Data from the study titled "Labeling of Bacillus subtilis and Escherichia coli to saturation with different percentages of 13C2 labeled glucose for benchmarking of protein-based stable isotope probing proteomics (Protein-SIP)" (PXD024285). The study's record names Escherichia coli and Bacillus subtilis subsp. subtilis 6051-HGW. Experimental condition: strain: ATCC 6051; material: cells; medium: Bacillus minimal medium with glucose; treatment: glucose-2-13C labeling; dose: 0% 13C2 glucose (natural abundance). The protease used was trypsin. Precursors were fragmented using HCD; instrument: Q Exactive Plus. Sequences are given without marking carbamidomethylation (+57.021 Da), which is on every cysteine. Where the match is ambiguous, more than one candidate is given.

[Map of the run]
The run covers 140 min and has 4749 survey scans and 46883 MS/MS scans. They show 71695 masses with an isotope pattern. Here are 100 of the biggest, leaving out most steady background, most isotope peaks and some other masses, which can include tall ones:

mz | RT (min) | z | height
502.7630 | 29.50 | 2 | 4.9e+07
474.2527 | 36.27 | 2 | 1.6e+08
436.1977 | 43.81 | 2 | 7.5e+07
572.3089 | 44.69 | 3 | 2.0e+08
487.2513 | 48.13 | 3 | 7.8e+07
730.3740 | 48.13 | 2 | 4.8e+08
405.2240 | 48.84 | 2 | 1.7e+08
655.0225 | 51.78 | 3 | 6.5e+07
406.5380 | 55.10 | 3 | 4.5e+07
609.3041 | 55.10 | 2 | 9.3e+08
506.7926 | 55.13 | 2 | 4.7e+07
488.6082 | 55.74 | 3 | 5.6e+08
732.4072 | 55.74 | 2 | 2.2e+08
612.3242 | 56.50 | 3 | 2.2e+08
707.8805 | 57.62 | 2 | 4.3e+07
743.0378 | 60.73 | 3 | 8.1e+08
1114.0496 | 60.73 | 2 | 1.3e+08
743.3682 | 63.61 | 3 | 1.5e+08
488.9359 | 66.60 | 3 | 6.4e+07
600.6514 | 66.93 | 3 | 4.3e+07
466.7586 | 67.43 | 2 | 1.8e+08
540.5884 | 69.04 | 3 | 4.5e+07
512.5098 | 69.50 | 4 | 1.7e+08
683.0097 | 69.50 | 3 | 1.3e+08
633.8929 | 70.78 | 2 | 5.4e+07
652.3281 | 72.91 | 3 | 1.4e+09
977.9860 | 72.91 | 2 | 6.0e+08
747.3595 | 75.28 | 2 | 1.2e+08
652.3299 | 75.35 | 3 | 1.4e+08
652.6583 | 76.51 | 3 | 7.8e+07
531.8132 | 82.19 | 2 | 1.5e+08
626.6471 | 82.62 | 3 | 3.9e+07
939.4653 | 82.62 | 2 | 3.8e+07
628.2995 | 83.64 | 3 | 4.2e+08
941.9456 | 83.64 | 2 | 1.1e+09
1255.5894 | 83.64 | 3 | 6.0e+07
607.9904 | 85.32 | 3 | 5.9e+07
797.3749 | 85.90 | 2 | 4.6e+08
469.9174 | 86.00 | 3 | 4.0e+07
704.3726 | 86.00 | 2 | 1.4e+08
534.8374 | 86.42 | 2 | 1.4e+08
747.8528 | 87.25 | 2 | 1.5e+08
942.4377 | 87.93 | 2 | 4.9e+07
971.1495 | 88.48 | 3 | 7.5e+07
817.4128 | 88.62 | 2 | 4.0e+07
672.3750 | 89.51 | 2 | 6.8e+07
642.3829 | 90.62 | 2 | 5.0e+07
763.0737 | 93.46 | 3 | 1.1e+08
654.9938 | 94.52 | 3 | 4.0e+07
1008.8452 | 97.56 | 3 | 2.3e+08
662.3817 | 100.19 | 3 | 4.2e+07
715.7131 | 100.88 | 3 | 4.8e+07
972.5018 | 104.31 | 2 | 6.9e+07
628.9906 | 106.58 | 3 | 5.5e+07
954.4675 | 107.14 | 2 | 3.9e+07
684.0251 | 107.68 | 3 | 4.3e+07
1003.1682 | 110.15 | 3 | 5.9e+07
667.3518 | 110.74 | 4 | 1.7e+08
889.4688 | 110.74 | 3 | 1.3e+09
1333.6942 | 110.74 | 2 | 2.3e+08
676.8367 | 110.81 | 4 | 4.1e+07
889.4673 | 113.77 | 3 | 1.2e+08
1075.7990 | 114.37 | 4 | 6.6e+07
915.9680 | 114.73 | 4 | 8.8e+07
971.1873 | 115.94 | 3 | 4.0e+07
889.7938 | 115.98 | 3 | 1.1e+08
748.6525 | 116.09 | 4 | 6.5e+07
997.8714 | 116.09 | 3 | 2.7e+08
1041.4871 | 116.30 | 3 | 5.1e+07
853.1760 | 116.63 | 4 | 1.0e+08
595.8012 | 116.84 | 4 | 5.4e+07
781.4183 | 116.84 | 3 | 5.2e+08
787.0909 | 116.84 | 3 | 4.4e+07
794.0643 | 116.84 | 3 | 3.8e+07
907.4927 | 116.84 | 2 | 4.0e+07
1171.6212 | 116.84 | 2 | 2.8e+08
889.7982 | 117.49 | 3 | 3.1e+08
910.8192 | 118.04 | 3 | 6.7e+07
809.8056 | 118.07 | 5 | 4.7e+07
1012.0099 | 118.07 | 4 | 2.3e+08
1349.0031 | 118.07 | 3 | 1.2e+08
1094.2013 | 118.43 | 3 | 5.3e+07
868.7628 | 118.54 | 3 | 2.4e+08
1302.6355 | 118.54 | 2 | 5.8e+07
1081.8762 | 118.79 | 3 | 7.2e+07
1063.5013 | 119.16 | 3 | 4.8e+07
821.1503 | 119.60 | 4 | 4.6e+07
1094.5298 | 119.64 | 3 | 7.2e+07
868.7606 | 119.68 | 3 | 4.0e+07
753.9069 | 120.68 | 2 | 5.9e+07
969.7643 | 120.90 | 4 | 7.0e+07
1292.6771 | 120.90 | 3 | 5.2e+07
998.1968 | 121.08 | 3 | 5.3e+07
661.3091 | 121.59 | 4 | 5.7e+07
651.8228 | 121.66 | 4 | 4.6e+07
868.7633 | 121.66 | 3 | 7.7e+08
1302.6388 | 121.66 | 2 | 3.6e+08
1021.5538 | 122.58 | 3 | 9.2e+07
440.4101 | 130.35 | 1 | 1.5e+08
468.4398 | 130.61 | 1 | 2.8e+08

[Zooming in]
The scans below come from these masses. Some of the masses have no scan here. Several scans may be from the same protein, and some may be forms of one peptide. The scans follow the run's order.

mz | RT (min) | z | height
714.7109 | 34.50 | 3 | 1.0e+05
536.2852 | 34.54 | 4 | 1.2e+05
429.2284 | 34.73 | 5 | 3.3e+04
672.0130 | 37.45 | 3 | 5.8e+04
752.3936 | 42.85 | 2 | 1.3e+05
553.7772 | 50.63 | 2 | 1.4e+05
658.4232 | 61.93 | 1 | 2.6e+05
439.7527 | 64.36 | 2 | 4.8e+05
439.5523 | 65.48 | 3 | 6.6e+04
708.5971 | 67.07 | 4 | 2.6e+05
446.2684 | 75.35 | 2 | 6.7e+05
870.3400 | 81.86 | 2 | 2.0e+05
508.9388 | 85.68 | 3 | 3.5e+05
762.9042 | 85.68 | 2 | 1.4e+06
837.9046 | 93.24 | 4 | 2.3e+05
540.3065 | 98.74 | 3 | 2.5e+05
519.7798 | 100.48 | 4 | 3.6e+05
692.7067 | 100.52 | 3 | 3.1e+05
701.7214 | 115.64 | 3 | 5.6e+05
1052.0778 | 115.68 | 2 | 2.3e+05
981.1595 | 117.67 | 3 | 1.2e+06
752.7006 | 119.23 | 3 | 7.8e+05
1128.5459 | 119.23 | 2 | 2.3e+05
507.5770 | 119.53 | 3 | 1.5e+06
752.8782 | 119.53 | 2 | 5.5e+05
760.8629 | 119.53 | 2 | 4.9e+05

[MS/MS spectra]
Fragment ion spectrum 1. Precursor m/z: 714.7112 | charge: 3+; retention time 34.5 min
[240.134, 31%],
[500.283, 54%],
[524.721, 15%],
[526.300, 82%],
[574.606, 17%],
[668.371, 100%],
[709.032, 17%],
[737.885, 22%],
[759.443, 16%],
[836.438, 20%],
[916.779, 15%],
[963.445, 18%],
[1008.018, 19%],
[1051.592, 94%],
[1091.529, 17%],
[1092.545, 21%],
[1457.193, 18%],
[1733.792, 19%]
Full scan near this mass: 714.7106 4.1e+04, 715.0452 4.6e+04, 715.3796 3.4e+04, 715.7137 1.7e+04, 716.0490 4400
Annotated peaks:
500.28  y4
668.37  y6 +PA
1051.59  y10
526.30  y10++
836.44  y15++
963.45  b8
1091.53  b9 +K
737.89  b13++
240.13  b2-NH3
709.03  precursor-NH3+++
Sequence: KQDVEAYEKPASKPAPQQK 90%

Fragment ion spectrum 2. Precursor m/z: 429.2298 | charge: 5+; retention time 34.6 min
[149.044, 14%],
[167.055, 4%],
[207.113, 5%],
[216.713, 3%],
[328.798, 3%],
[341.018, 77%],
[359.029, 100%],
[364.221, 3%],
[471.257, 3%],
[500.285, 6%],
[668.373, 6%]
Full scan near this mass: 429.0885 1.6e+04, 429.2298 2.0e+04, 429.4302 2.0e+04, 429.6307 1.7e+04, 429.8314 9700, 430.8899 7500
Annotated peaks:
500.29  y4
668.37  y6 +PA
471.26  b4
Sequence: KQDVEAYEKPASKPAPQQK 60% / none of these 40%

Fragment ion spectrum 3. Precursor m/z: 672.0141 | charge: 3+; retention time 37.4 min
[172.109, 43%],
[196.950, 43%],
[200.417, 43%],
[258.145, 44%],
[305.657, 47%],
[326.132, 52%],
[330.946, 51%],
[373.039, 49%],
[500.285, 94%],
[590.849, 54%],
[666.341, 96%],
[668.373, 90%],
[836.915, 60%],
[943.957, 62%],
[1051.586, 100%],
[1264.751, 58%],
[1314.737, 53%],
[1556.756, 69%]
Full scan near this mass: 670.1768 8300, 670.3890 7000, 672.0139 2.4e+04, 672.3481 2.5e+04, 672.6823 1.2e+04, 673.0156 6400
Relative to scan 1, the neutral mass is about 128.09 Da lighter. Recurring here: scan 1's y4, y6 and y10.
Annotated peaks:
500.29  y4
668.37  y6 +PA
1051.59  y10
258.15  y2-NH3
326.13  b3-NH3
666.34  precursor-NH3+++
Sequence: QDVEAYEKPASKPAPQQK 60% / none of these 40%

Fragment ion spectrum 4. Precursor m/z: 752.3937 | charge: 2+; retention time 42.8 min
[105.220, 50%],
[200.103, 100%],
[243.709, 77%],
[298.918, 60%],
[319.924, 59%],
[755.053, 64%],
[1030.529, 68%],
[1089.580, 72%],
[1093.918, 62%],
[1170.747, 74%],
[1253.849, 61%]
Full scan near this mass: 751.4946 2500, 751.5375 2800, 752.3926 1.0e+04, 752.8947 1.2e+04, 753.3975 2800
Annotated peaks:
1089.58  y9
200.10  b2 +AQ
Sequence: AQQSFDKPVEVQK 60% / none of these 40%

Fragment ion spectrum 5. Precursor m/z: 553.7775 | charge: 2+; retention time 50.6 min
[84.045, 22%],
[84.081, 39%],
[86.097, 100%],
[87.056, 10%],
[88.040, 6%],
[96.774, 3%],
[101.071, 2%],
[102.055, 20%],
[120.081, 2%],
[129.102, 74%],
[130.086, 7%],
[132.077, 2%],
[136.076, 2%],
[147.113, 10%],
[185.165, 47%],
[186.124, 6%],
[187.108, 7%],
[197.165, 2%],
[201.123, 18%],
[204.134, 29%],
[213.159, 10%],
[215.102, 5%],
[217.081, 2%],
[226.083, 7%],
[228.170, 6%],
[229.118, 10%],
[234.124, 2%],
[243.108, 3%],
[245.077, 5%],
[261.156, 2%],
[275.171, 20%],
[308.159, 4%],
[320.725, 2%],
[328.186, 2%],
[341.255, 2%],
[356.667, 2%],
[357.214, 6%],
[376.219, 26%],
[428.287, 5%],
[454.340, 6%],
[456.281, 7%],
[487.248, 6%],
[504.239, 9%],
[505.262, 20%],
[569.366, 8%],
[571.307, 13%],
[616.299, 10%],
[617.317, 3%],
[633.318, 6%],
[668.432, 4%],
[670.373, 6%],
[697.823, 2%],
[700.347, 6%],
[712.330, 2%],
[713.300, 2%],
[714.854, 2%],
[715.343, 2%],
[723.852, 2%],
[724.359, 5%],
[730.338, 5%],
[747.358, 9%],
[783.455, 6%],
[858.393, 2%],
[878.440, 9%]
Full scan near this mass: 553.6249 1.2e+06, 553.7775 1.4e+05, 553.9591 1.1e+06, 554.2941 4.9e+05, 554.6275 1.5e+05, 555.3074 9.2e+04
Annotated peaks:
147.11  y1 +K
261.16  y2 +N
504.24  y4 +NE
617.32  y5 +I
878.44  y7 +NF
229.12  b2 +VE
129.10  y1-H2O
130.09  y1-NH3
747.36  y6-NH3
201.12  a2
84.05  Imm-E-H2O
84.08  Imm-K-NH3
86.10  Imm-L/I
87.06  Imm-N
102.06  Imm-E
120.08  Imm-F
Sequence: VENFINENK 98%

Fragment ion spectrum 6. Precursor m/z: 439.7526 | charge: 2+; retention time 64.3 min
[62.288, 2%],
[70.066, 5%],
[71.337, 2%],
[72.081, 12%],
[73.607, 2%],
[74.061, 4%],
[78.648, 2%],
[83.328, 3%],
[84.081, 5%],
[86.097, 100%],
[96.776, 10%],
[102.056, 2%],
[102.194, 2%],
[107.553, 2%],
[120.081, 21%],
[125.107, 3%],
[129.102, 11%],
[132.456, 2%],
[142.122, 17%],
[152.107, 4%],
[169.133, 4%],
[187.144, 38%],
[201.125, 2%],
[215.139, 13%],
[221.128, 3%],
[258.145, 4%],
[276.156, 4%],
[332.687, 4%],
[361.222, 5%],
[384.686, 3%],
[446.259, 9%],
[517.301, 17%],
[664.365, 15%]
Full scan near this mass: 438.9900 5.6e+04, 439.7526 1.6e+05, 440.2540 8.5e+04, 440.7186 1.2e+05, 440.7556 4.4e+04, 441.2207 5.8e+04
Annotated peaks:
276.16  y2 +EK
446.26  y4 +GI
517.30  y5 +A
664.37  y6 +F
332.69  y6++
215.14  b2 +LT
129.10  y1-H2O
258.15  y2-H2O
187.14  a2
74.06  Imm-T
84.08  Imm-K-NH3
86.10  Imm-L/I
102.06  Imm-E
120.08  Imm-F
Sequence: LTFAGIEK 99%

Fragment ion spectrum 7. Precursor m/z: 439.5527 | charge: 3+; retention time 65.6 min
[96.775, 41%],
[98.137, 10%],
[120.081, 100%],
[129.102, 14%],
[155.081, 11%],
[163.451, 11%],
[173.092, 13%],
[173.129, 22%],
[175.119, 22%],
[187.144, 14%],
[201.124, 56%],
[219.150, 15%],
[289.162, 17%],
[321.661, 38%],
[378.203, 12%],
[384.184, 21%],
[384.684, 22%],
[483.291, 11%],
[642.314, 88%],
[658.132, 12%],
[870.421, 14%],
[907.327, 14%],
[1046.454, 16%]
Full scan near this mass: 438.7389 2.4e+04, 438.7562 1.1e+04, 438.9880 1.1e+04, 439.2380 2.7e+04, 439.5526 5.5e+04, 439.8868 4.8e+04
Annotated peaks:
175.12  y1 +R
642.31  y6
321.66  y6++
378.20  y7++ +I
870.42  y8 +D
173.09  a2
120.08  Imm-F
Sequence: EAFVDIGAMHAR 90%

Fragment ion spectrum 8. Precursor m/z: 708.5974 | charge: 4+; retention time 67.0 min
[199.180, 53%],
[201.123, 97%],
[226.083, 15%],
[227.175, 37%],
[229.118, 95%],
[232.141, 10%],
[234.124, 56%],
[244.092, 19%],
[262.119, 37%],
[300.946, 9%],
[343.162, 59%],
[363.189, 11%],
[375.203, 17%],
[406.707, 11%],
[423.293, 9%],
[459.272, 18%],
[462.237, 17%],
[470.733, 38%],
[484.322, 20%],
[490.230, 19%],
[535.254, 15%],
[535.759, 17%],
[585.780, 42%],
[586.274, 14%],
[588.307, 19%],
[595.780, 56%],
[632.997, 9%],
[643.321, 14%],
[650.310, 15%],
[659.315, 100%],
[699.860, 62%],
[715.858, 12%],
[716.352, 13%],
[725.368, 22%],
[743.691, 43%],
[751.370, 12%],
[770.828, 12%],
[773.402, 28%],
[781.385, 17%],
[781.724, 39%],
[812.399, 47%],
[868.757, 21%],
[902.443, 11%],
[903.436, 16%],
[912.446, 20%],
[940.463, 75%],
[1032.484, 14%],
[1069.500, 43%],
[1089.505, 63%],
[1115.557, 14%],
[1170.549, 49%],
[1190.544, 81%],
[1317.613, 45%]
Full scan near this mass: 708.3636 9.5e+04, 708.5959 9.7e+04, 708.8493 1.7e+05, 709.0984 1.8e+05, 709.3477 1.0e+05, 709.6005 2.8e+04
Annotated peaks:
232.14  y2 +GR
459.27  y4 +NI
588.31  y5 +E
725.37  y6 +H
363.19  y6++
812.40  y7 +S
406.71  y7++
940.46  y9 +GA
470.73  y9++
1069.50  y10 +E
535.25  y10++
1170.55  y11 +T
585.78  y11++
1317.61  y12 +F
659.32  y12++
715.86  y13++ +I
751.37  y14++ +A
743.69  y20+++
781.39  y21+++ +I
229.12  b2 +VE
343.16  b3 +N
490.23  b4 +F
650.31  y12-H2O++
535.76  b9-H2O++
201.12  a2
462.24  a4
226.08  internal EN-H2O
234.12  internal NF-CO
244.09  internal EN
262.12  internal NF
375.20  internal NFI
781.72  y21+++ iso1
Sequence: VENFINENKQNAIFTEGASHENIGR 99%

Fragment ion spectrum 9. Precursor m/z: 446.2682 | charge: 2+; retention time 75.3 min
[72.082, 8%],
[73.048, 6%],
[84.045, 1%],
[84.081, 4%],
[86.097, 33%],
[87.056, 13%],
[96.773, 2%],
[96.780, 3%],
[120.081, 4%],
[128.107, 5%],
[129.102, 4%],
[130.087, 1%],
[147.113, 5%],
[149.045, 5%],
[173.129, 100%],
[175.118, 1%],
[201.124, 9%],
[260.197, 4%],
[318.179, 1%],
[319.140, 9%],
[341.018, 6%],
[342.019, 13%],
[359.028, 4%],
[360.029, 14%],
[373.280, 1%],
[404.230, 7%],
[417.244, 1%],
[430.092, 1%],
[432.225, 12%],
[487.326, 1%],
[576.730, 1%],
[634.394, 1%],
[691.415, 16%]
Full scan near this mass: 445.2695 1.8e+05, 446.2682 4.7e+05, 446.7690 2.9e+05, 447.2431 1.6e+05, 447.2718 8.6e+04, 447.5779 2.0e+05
Annotated peaks:
147.11  y1 +K
260.20  y2 +I
373.28  y3 +I
487.33  y4 +N
634.39  y5 +F
691.42  y6 +G
201.12  b2 +SI
129.10  y1-H2O
130.09  y1-NH3
173.13  a2
318.18  internal IGF
319.14  internal GFN
432.23  internal IGFN
84.08  Imm-K-NH3
86.10  Imm-L/I
87.06  Imm-N
120.08  Imm-F
Sequence: SIGFNIIK 99%

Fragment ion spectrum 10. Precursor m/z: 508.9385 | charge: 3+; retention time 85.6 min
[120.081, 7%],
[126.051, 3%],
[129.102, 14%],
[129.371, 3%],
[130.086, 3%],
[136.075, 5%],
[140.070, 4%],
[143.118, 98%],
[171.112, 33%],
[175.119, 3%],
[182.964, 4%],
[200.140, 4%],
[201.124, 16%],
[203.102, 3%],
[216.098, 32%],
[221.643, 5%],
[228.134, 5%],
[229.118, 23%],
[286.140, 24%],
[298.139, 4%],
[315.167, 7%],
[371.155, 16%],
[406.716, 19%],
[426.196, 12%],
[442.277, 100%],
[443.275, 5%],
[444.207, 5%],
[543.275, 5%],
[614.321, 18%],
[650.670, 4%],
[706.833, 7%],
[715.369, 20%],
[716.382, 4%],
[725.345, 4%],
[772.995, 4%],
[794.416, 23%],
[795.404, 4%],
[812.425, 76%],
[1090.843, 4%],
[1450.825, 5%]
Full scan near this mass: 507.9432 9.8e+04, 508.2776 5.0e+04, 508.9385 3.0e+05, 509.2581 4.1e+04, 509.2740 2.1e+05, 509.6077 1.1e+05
Annotated peaks:
175.12  y1 +R
442.28  y4 +PLG
221.64  y4++
715.37  y7 +TGD
812.43  y8 +P
406.72  y8++
171.11  b2 +GI
286.14  b3 +D
614.32  b6 +LSQ
794.42  y8-H2O
795.40  y8-NH3
143.12  a2
200.14  internal QV-CO
201.12  internal LS
216.10  internal SQ
228.13  internal QV
229.12  internal ID
315.17  internal SQV
371.16  internal PTGD
444.21  internal DLSQ
Sequence: GIDLSQVPTGDPLGR 99%

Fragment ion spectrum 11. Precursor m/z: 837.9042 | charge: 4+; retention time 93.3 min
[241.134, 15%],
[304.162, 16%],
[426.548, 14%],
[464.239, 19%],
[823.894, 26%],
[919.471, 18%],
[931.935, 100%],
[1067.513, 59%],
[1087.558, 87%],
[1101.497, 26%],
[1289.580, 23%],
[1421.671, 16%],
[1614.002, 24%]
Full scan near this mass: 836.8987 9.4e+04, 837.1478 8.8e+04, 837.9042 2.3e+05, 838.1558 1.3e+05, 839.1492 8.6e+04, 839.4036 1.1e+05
Annotated peaks:
464.24  y4
241.13  y6+++ +EK
919.47  y8 +PT
1087.56  y10 +PA
823.89  y17++
931.94  y19++ +SE
1067.51  y22++ +GTI
1101.50  b11
Sequence: DSGDTVQVGEIIGTISEGAGESSAPAPTEKTESK with an M+1 precursor 60% / none of these 40%

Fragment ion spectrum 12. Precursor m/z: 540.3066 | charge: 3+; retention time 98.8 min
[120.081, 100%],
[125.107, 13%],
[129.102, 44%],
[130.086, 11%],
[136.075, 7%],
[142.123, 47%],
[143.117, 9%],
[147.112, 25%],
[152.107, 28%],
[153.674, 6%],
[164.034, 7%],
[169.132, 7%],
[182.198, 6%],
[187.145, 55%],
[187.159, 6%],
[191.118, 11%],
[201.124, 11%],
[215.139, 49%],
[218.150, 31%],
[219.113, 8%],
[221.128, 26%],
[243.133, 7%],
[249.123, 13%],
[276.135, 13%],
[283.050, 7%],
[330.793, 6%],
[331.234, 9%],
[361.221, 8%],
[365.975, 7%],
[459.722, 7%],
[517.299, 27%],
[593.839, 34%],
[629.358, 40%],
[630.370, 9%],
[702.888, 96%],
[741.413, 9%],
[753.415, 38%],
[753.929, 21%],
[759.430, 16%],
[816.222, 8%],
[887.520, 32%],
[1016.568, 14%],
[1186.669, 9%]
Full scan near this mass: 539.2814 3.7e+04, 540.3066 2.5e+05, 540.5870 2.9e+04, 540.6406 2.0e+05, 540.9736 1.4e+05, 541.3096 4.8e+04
Compared with scan 6, this peptide measures about 740.41 Da heavier. The peaks in common include scan 6's b2. Shifted by that mass, divided by the ion's charge: that scan's y2 to 1016.57 (y9 here), y4 to 1186.67 (y11 here), y6++ to 702.89 (y13++ here).
Annotated peaks:
147.11  y1 +K
218.15  y2 +A
331.23  y3 +L
517.30  y5 +GE
759.43  y7 +EI
887.52  y8 +K
1016.57  y9 +E
1186.67  y11 +GI
593.84  y11++
629.36  y12++ +A
702.89  y13++ +F
753.42  y14++ +T
215.14  b2 +LT
129.10  y1-H2O
130.09  y1-NH3
201.12  y2-NH3
741.41  y7-H2O
187.15  a2
191.12  internal FA-CO
219.11  internal FA
221.13  internal TF-CO
243.13  internal IE
249.12  internal TF
276.14  internal FAG
120.08  Imm-F
Sequence: LTFAGIEKEIGELAK 99%

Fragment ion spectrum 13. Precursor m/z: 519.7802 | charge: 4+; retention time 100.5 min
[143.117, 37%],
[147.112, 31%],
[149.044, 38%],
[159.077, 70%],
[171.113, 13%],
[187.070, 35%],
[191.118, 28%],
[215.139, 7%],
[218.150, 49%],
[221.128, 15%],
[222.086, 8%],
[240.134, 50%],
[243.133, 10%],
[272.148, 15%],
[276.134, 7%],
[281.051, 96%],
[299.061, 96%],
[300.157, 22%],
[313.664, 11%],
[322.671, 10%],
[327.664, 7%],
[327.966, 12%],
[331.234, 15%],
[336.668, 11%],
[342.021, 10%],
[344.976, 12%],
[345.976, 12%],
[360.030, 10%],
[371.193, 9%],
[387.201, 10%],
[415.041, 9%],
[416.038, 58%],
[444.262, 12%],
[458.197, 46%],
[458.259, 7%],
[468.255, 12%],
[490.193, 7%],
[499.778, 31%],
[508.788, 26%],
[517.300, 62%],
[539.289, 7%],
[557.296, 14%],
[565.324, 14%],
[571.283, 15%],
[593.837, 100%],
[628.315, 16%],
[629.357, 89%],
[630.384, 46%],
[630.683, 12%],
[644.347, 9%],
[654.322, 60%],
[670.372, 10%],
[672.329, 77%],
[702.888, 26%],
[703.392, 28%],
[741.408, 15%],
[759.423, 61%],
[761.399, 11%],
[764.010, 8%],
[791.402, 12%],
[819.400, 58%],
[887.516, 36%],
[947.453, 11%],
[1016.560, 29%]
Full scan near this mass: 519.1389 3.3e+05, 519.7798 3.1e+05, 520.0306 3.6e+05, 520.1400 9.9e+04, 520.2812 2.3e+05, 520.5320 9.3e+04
Against scan 12, the neutral mass is about 457.19 Da heavier. The peaks in common include scan 12's y3, y5, y7, y8, y9, y11++, y12++ and y13++. Shifted by that mass: that scan's b2 to 672.33 (b6 here).
Annotated peaks:
147.11  y1 +K
218.15  y2 +A
331.23  y3 +L
517.30  y5 +GE
630.38  y6 +I
759.42  y7 +E
887.52  y8 +K
444.26  y8++
1016.56  y9 +E
508.79  y9++
565.32  y10++ +I
593.84  y11++ +G
629.36  y12++ +A
702.89  y13++ +F
630.68  y17+++
187.07  b2 +DA
458.20  b4 +DR
571.28  b5 +L
672.33  b6 +T
336.67  b6++
819.40  b7 +F
947.45  b9 +AG
741.41  y7-H2O
499.78  y9-H2O++
654.32  b6-H2O
327.66  b6-H2O++
159.08  a2
791.40  a7
143.12  internal GI-CO
171.11  internal GI
215.14  internal LT
243.13  internal IE
276.13  internal FAG
300.16  internal GIE
371.19  internal AGIE
703.39  y13++ iso1
Sequence: DADRLTFAGIEKEIGELAK 99%

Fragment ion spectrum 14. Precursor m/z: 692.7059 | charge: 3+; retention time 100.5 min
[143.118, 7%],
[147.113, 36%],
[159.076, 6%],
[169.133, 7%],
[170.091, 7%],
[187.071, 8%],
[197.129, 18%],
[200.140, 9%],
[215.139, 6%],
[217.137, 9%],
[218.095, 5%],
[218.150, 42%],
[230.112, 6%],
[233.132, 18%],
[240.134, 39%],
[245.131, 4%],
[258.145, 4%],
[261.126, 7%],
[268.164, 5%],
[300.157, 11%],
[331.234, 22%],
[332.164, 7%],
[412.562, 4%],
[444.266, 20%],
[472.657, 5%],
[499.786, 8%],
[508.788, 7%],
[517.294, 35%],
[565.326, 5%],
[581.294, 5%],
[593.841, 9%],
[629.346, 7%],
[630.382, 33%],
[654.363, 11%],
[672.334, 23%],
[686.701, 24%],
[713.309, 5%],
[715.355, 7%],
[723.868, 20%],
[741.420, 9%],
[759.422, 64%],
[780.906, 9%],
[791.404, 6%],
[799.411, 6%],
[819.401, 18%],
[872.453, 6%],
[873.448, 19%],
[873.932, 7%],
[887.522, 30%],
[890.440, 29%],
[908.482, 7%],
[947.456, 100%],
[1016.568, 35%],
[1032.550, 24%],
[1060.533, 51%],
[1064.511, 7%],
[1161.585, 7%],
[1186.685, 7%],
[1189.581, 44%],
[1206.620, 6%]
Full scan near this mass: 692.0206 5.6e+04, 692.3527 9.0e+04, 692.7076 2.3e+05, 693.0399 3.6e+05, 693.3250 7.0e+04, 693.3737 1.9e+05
The same neutral mass as scan 13, at another charge and at about the same time. The peaks in common include scan 13's y7, y8, y8++, y9, y9++, y10++, y11++ and y12++.
Annotated peaks:
147.11  y1 +K
218.15  y2 +A
331.23  y3 +L
517.29  y5 +GE
630.38  y6 +I
759.42  y7 +E
887.52  y8 +K
444.27  y8++
1016.57  y9 +E
508.79  y9++
565.33  y10++ +I
1186.69  y11 +G
593.84  y11++
629.35  y12++ +A
654.36  y18+++
187.07  b2 +DA
672.33  b6
819.40  b7 +F
890.44  b8 +A
947.46  b9 +G
1060.53  b10 +I
1189.58  b11 +E
723.87  b13++ +KE
873.45  b16++ +IGE
200.14  y2-H2O
741.42  y7-H2O
499.79  y9-H2O++
715.36  b13-NH3++
159.08  a2
791.40  a7
1032.55  a10
1161.59  a11
686.70  precursor-H2O+++
197.13  internal LT-H2O
215.14  internal LT
240.13  internal EK-H2O
258.15  internal EK
300.16  internal GIE
Sequence: DADRLTFAGIEKEIGELAK 99%

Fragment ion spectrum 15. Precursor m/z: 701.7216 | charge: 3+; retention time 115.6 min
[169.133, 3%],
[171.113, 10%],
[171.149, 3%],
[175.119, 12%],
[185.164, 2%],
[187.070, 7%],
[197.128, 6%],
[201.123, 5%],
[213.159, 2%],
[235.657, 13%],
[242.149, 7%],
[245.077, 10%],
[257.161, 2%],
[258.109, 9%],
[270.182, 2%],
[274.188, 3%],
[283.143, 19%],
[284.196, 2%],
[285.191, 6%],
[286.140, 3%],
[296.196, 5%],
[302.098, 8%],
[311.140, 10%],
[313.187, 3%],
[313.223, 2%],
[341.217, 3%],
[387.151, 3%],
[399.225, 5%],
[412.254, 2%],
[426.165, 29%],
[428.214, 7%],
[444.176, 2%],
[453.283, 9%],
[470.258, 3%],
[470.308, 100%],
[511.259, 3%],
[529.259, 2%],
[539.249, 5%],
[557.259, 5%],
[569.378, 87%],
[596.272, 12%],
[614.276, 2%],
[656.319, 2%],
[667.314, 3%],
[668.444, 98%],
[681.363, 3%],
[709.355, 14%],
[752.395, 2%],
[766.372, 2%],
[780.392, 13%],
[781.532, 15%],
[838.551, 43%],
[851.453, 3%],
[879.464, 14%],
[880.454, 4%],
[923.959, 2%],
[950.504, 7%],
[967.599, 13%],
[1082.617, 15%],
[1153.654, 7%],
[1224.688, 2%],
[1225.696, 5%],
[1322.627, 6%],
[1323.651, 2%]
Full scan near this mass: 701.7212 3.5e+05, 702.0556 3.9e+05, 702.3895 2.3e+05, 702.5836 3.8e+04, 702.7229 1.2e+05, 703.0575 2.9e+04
Annotated peaks:
175.12  y1 +R
274.19  y2 +V
470.31  y4 +PV
235.66  y4++
569.38  y5 +V
285.19  y5++
668.44  y6 +V
781.53  y7 +L
838.55  y8 +G
967.60  y9 +E
1082.62  y10 +D
1153.65  y11 +A
1224.69  y12 +A
311.14  b2 +FY
426.17  b3 +D
539.25  b4 +I
596.27  b5 +G
709.36  b6 +I
780.39  b7 +A
879.46  b8 +V
950.50  b9 +A
1322.63  b13
257.16  y2-NH3
453.28  y4-NH3
283.14  a2
511.26  a4
681.36  a6
752.40  a7
169.13  internal VP-CO
171.11  internal IG
185.16  internal LV-CO
187.07  internal AD
197.13  internal VP
213.16  internal LV
242.15  internal GIA
245.08  internal DE
258.11  internal AAD
270.18  internal GLV
284.20  internal IGI
286.14  internal DIG
296.20  internal VVP
302.10  internal DEG
313.19  internal AVAA
341.22  internal GIAV
387.15  internal AADE
399.23  internal DIGI
Sequence: FYDIGIAVAADEGLVVPVVR 99%

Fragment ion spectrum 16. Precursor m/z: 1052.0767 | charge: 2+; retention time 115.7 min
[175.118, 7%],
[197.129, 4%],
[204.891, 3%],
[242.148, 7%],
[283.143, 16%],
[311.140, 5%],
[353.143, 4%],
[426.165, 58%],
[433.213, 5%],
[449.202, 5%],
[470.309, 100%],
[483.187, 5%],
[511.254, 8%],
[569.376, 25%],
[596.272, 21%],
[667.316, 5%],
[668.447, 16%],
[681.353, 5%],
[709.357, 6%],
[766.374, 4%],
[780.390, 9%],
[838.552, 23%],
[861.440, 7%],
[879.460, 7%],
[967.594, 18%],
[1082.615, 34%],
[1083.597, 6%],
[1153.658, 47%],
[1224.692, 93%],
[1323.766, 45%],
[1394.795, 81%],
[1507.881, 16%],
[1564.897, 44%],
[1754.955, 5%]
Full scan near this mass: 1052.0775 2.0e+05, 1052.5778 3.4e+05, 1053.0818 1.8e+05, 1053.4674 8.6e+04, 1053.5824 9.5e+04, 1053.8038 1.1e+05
The same neutral mass as scan 15, at another charge and at about the same time. Shared peaks include scan 15's y4, y5, y6, y8, y9, y10, y11 and y12.
Annotated peaks:
175.12  y1 +R
470.31  y4 +PVV
569.38  y5 +V
668.45  y6 +V
838.55  y8 +GL
967.59  y9 +E
1082.62  y10 +D
1153.66  y11 +A
1224.69  y12 +A
1323.77  y13 +V
1394.80  y14 +A
1507.88  y15 +I
1564.90  y16 +G
311.14  b2 +FY
426.17  b3 +D
596.27  b5 +IG
709.36  b6 +I
780.39  b7 +A
879.46  b8 +V
861.44  b8-H2O
283.14  a2
197.13  internal VP
242.15  internal GIA
449.20  internal YDIG
Sequence: FYDIGIAVAADEGLVVPVVR 99%

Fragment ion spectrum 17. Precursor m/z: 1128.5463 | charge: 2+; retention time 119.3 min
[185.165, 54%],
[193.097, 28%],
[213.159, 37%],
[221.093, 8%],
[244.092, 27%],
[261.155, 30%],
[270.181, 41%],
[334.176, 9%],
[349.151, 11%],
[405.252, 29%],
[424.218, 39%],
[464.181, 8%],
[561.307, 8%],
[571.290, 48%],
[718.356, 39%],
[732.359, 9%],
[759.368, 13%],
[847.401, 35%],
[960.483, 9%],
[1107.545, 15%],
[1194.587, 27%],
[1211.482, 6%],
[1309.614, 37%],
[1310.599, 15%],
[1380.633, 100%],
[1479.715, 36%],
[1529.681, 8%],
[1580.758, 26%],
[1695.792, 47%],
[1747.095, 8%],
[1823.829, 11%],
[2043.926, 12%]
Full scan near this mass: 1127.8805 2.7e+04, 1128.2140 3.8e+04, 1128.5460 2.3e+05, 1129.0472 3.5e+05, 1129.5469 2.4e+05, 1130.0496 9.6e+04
Annotated peaks:
261.16  y2 +NK
424.22  y3 +Y
571.29  y4 +F
718.36  y5 +F
847.40  y6 +E
960.48  y7 +I
1107.55  y8 +F
1194.59  y9 +S
1309.61  y10 +D
1380.63  y11 +A
1479.72  y12 +V
1580.76  y13 +T
1695.79  y14 +D
1823.83  y15 +Q
2043.93  y17 +GY
213.16  b2 +VI
270.18  b3 +G
561.31  b5 +YQ
759.37  b7-H2O
185.17  a2
193.10  internal GY-CO
221.09  internal GY
244.09  internal QD
334.18  internal IGY
349.15  internal GYQ
464.18  internal GYQD
Sequence: VIGYQDTVADSFIEFFYNK 99%

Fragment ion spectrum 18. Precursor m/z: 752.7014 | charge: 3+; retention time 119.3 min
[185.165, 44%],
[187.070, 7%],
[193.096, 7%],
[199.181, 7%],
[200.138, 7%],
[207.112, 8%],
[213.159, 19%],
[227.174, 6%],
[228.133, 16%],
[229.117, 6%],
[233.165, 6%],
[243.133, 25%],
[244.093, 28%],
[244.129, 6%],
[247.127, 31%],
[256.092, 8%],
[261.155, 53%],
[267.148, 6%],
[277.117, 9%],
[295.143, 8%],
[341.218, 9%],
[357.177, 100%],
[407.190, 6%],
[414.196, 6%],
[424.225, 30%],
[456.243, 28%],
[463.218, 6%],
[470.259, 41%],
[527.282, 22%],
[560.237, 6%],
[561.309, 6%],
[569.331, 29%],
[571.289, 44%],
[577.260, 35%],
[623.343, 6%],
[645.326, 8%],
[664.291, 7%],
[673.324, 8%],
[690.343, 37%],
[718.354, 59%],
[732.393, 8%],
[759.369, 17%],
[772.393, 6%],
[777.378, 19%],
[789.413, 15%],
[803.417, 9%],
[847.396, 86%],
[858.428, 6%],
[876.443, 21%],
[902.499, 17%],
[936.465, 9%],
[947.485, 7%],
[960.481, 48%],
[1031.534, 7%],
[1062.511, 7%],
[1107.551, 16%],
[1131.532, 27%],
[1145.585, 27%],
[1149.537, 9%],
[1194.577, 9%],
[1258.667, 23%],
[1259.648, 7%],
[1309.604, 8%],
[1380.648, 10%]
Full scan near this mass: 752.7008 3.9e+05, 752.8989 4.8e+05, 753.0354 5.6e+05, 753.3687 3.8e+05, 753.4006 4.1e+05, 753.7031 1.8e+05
The same neutral mass as scan 17, at another charge and at about the same time. Shared peaks include scan 17's y4, y5, y6, y7, y8, y9, y10 and y11.
Annotated peaks:
261.16  y2 +NK
424.23  y3 +Y
571.29  y4 +F
718.35  y5 +F
847.40  y6 +E
960.48  y7 +I
1107.55  y8 +F
1194.58  y9 +S
1309.60  y10 +D
1380.65  y11 +A
213.16  b2 +VI
561.31  b5 +GYQ
777.38  b7 +DT
876.44  b8 +V
947.49  b9 +A
1062.51  b10 +D
1149.54  b11 +S
244.13  y2-NH3
407.19  y3-NH3
759.37  b7-H2O
858.43  b8-H2O
1131.53  b11-H2O
185.17  a2
187.07  internal AD
243.13  internal IE
244.09  internal QD
267.15  internal FF-CO
277.12  internal EF
295.14  internal FF
463.22  internal DSFI
Sequence: VIGYQDTVADSFIEFFYNK 99%
Looks chimeric with: IDQLVYGLENIID, charge 2, m/z 752.90; its peaks: b2 229.12, y2 247.13, b3 357.18, b4 470.26, b5 569.33, b6 732.39, b7 789.41, b8 902.50, y8 936.47, b9 1031.53, b10 1145.59, b11 1258.67

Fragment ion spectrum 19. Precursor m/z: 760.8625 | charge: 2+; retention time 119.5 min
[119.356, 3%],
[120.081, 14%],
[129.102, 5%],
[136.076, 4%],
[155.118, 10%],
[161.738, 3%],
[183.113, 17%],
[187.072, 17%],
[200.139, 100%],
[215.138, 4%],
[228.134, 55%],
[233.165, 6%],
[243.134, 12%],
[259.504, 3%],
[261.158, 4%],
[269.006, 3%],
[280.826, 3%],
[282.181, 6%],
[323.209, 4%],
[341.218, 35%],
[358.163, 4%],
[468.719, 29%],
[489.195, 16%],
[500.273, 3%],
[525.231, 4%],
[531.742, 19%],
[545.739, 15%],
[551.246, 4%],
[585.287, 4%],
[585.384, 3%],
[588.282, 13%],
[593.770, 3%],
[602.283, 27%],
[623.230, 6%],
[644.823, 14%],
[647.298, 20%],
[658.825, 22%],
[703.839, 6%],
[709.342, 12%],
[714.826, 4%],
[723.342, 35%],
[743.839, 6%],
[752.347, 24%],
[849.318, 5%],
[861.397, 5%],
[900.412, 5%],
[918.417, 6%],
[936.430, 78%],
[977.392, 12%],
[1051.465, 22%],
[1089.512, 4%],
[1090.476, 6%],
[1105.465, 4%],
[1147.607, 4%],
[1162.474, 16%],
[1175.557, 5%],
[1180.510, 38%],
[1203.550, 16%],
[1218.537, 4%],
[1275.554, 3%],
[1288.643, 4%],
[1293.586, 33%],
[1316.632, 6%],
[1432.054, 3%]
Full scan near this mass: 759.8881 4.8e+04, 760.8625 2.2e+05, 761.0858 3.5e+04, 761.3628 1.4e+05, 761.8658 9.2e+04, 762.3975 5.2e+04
Annotated peaks:
936.43  y8
1051.47  y9 +D
1180.51  y10 +E
1293.59  y11 +L
228.13  b2 +NL
341.22  b3 +L
585.29  b5 +ED
849.32  b7 +PE[Cation:Ca]
977.39  b8 +Q
1090.48  b9 +L
1203.55  b10 +L
1316.63  b11 +L
187.07  y2-H2O
918.42  y8-H2O
1162.47  y10-H2O
1275.55  y11-H2O
323.21  b3-H2O
200.14  a2
1175.56  a10
1288.64  a11
752.35  precursor-NH3++
215.14  internal LE-CO
243.13  internal LE
358.16  internal LED
Sequence: NLLEDPEQLLLEG with a calcium ion in place of two protons (+37.947 Da) (unlocalised) 90%

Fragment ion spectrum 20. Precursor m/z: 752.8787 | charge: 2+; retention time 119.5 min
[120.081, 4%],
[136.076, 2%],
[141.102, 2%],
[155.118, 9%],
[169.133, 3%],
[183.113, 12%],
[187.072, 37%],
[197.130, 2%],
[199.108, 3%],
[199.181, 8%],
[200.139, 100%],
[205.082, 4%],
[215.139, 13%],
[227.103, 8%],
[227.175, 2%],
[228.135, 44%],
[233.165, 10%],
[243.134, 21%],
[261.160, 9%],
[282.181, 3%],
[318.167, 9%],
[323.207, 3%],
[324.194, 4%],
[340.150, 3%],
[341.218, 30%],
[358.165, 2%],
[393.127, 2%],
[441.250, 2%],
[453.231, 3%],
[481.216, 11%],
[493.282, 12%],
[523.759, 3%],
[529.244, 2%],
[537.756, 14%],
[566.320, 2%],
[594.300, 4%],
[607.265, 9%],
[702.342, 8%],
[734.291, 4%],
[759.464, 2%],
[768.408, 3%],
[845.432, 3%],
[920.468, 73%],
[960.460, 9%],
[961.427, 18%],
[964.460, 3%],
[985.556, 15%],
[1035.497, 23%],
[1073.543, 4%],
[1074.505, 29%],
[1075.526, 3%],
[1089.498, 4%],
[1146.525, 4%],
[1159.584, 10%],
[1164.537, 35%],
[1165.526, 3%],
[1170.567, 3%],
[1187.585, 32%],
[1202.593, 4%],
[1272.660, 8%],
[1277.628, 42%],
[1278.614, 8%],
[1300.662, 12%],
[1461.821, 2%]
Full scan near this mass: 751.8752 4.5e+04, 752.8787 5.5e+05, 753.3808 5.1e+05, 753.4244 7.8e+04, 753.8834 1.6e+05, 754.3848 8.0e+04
Compared with scan 19, the neutral mass is about 15.97 Da lighter. The peaks in common include that scan's b2 and b3. Moved by the same mass: scan 19's b8 to 961.43, b9 to 1074.51, b10 to 1187.59, b11 to 1300.66, y8 to 920.47.
Annotated peaks:
205.08  y2 +EG
318.17  y3 +L
920.47  y8
1035.50  y9 +D
1164.54  y10 +E
1277.63  y11 +L
228.14  b2 +NL
341.22  b3 +L
961.43  b8
1074.51  b9 +L
1187.59  b10 +L
1300.66  b11 +L
187.07  y2-H2O
1146.53  y10-H2O
323.21  b3-H2O
324.19  b3-NH3
453.23  b4-NH3
1170.57  b10-NH3
200.14  a2
199.18  internal LL-CO
215.14  internal LE-CO
227.18  internal LL
243.13  internal LE
Sequence: NLLEDPEQLLLEG and a sodium ion in place of a proton (+21.982 Da), position not fixed by the fragments 90%

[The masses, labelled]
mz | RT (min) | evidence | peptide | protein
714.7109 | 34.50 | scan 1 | KQDVEAYEKPASKPAPQQK | odhB
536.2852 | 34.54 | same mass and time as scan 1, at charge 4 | KQDVEAYEKPASKPAPQQK | odhB
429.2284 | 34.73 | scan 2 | KQDVEAYEKPASKPAPQQK (uncertain) | odhB, if the peptide is right
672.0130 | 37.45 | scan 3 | QDVEAYEKPASKPAPQQK (uncertain) | odhB, if the peptide is right
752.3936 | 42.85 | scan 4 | AQQSFDKPVEVQK (uncertain) | odhB, if the peptide is right
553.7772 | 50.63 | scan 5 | VENFINENK | yobK
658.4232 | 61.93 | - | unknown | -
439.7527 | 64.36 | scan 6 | LTFAGIEK | odhB
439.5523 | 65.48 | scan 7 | EAFVDIGAMHAR | ywhD
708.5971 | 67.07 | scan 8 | VENFINENKQNAIFTEGASHENIGR | yobK
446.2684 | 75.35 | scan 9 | SIGFNIIK | ywhD
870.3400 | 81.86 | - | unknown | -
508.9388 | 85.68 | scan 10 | GIDLSQVPTGDPLGR | odhB
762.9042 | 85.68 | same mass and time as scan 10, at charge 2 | GIDLSQVPTGDPLGR | odhB
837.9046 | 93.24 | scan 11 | DSGDTVQVGEIIGTISEGAGESSAPAPTEKTESK with an M+1 precursor (uncertain) | odhB, if the peptide is right
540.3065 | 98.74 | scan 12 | LTFAGIEKEIGELAK | odhB
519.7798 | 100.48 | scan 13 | DADRLTFAGIEKEIGELAK | odhB
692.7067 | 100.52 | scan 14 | DADRLTFAGIEKEIGELAK | odhB
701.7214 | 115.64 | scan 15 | FYDIGIAVAADEGLVVPVVR | odhB
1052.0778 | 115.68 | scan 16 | FYDIGIAVAADEGLVVPVVR | odhB
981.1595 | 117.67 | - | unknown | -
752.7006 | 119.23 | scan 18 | VIGYQDTVADSFIEFFYNK | yobK
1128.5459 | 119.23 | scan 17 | VIGYQDTVADSFIEFFYNK | yobK
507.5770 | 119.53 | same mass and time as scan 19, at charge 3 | NLLEDPEQLLLEG with a calcium ion in place of two protons (+37.947 Da); the site is not settled | odhB
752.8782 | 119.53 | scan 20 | NLLEDPEQLLLEG, carrying a sodium ion in place of a proton (+21.982 Da) at an undetermined site | odhB
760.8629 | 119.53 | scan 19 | NLLEDPEQLLLEG, carrying a calcium ion in place of two protons (+37.947 Da) at an undetermined site | odhB

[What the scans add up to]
- Scans 1, 6, 10, 12, 13, 14, 15, 16, 19 and 20: 7 peptides of Dihydrolipoyllysine-residue succinyltransferase component of 2-oxoglutarate dehydrogenase complex (odhB, P16263). These scans cover residues 136-150, 153-171, 277-315 and 405-417 of its 417 residues. Scans 2, 3, 4 and 11 may belong here too.
- Scans 5, 8, 17 and 18: 3 peptides of Immunity protein YobK (yobK, O34596). These scans cover residues 6-30 and 118-136 of its 152 residues.
- Scans 7 and 9: 2 peptides of Uncharacterized protein YwhD (ywhD, P70996). These scans cover residues 8-15 and 46-57 of its 172 residues.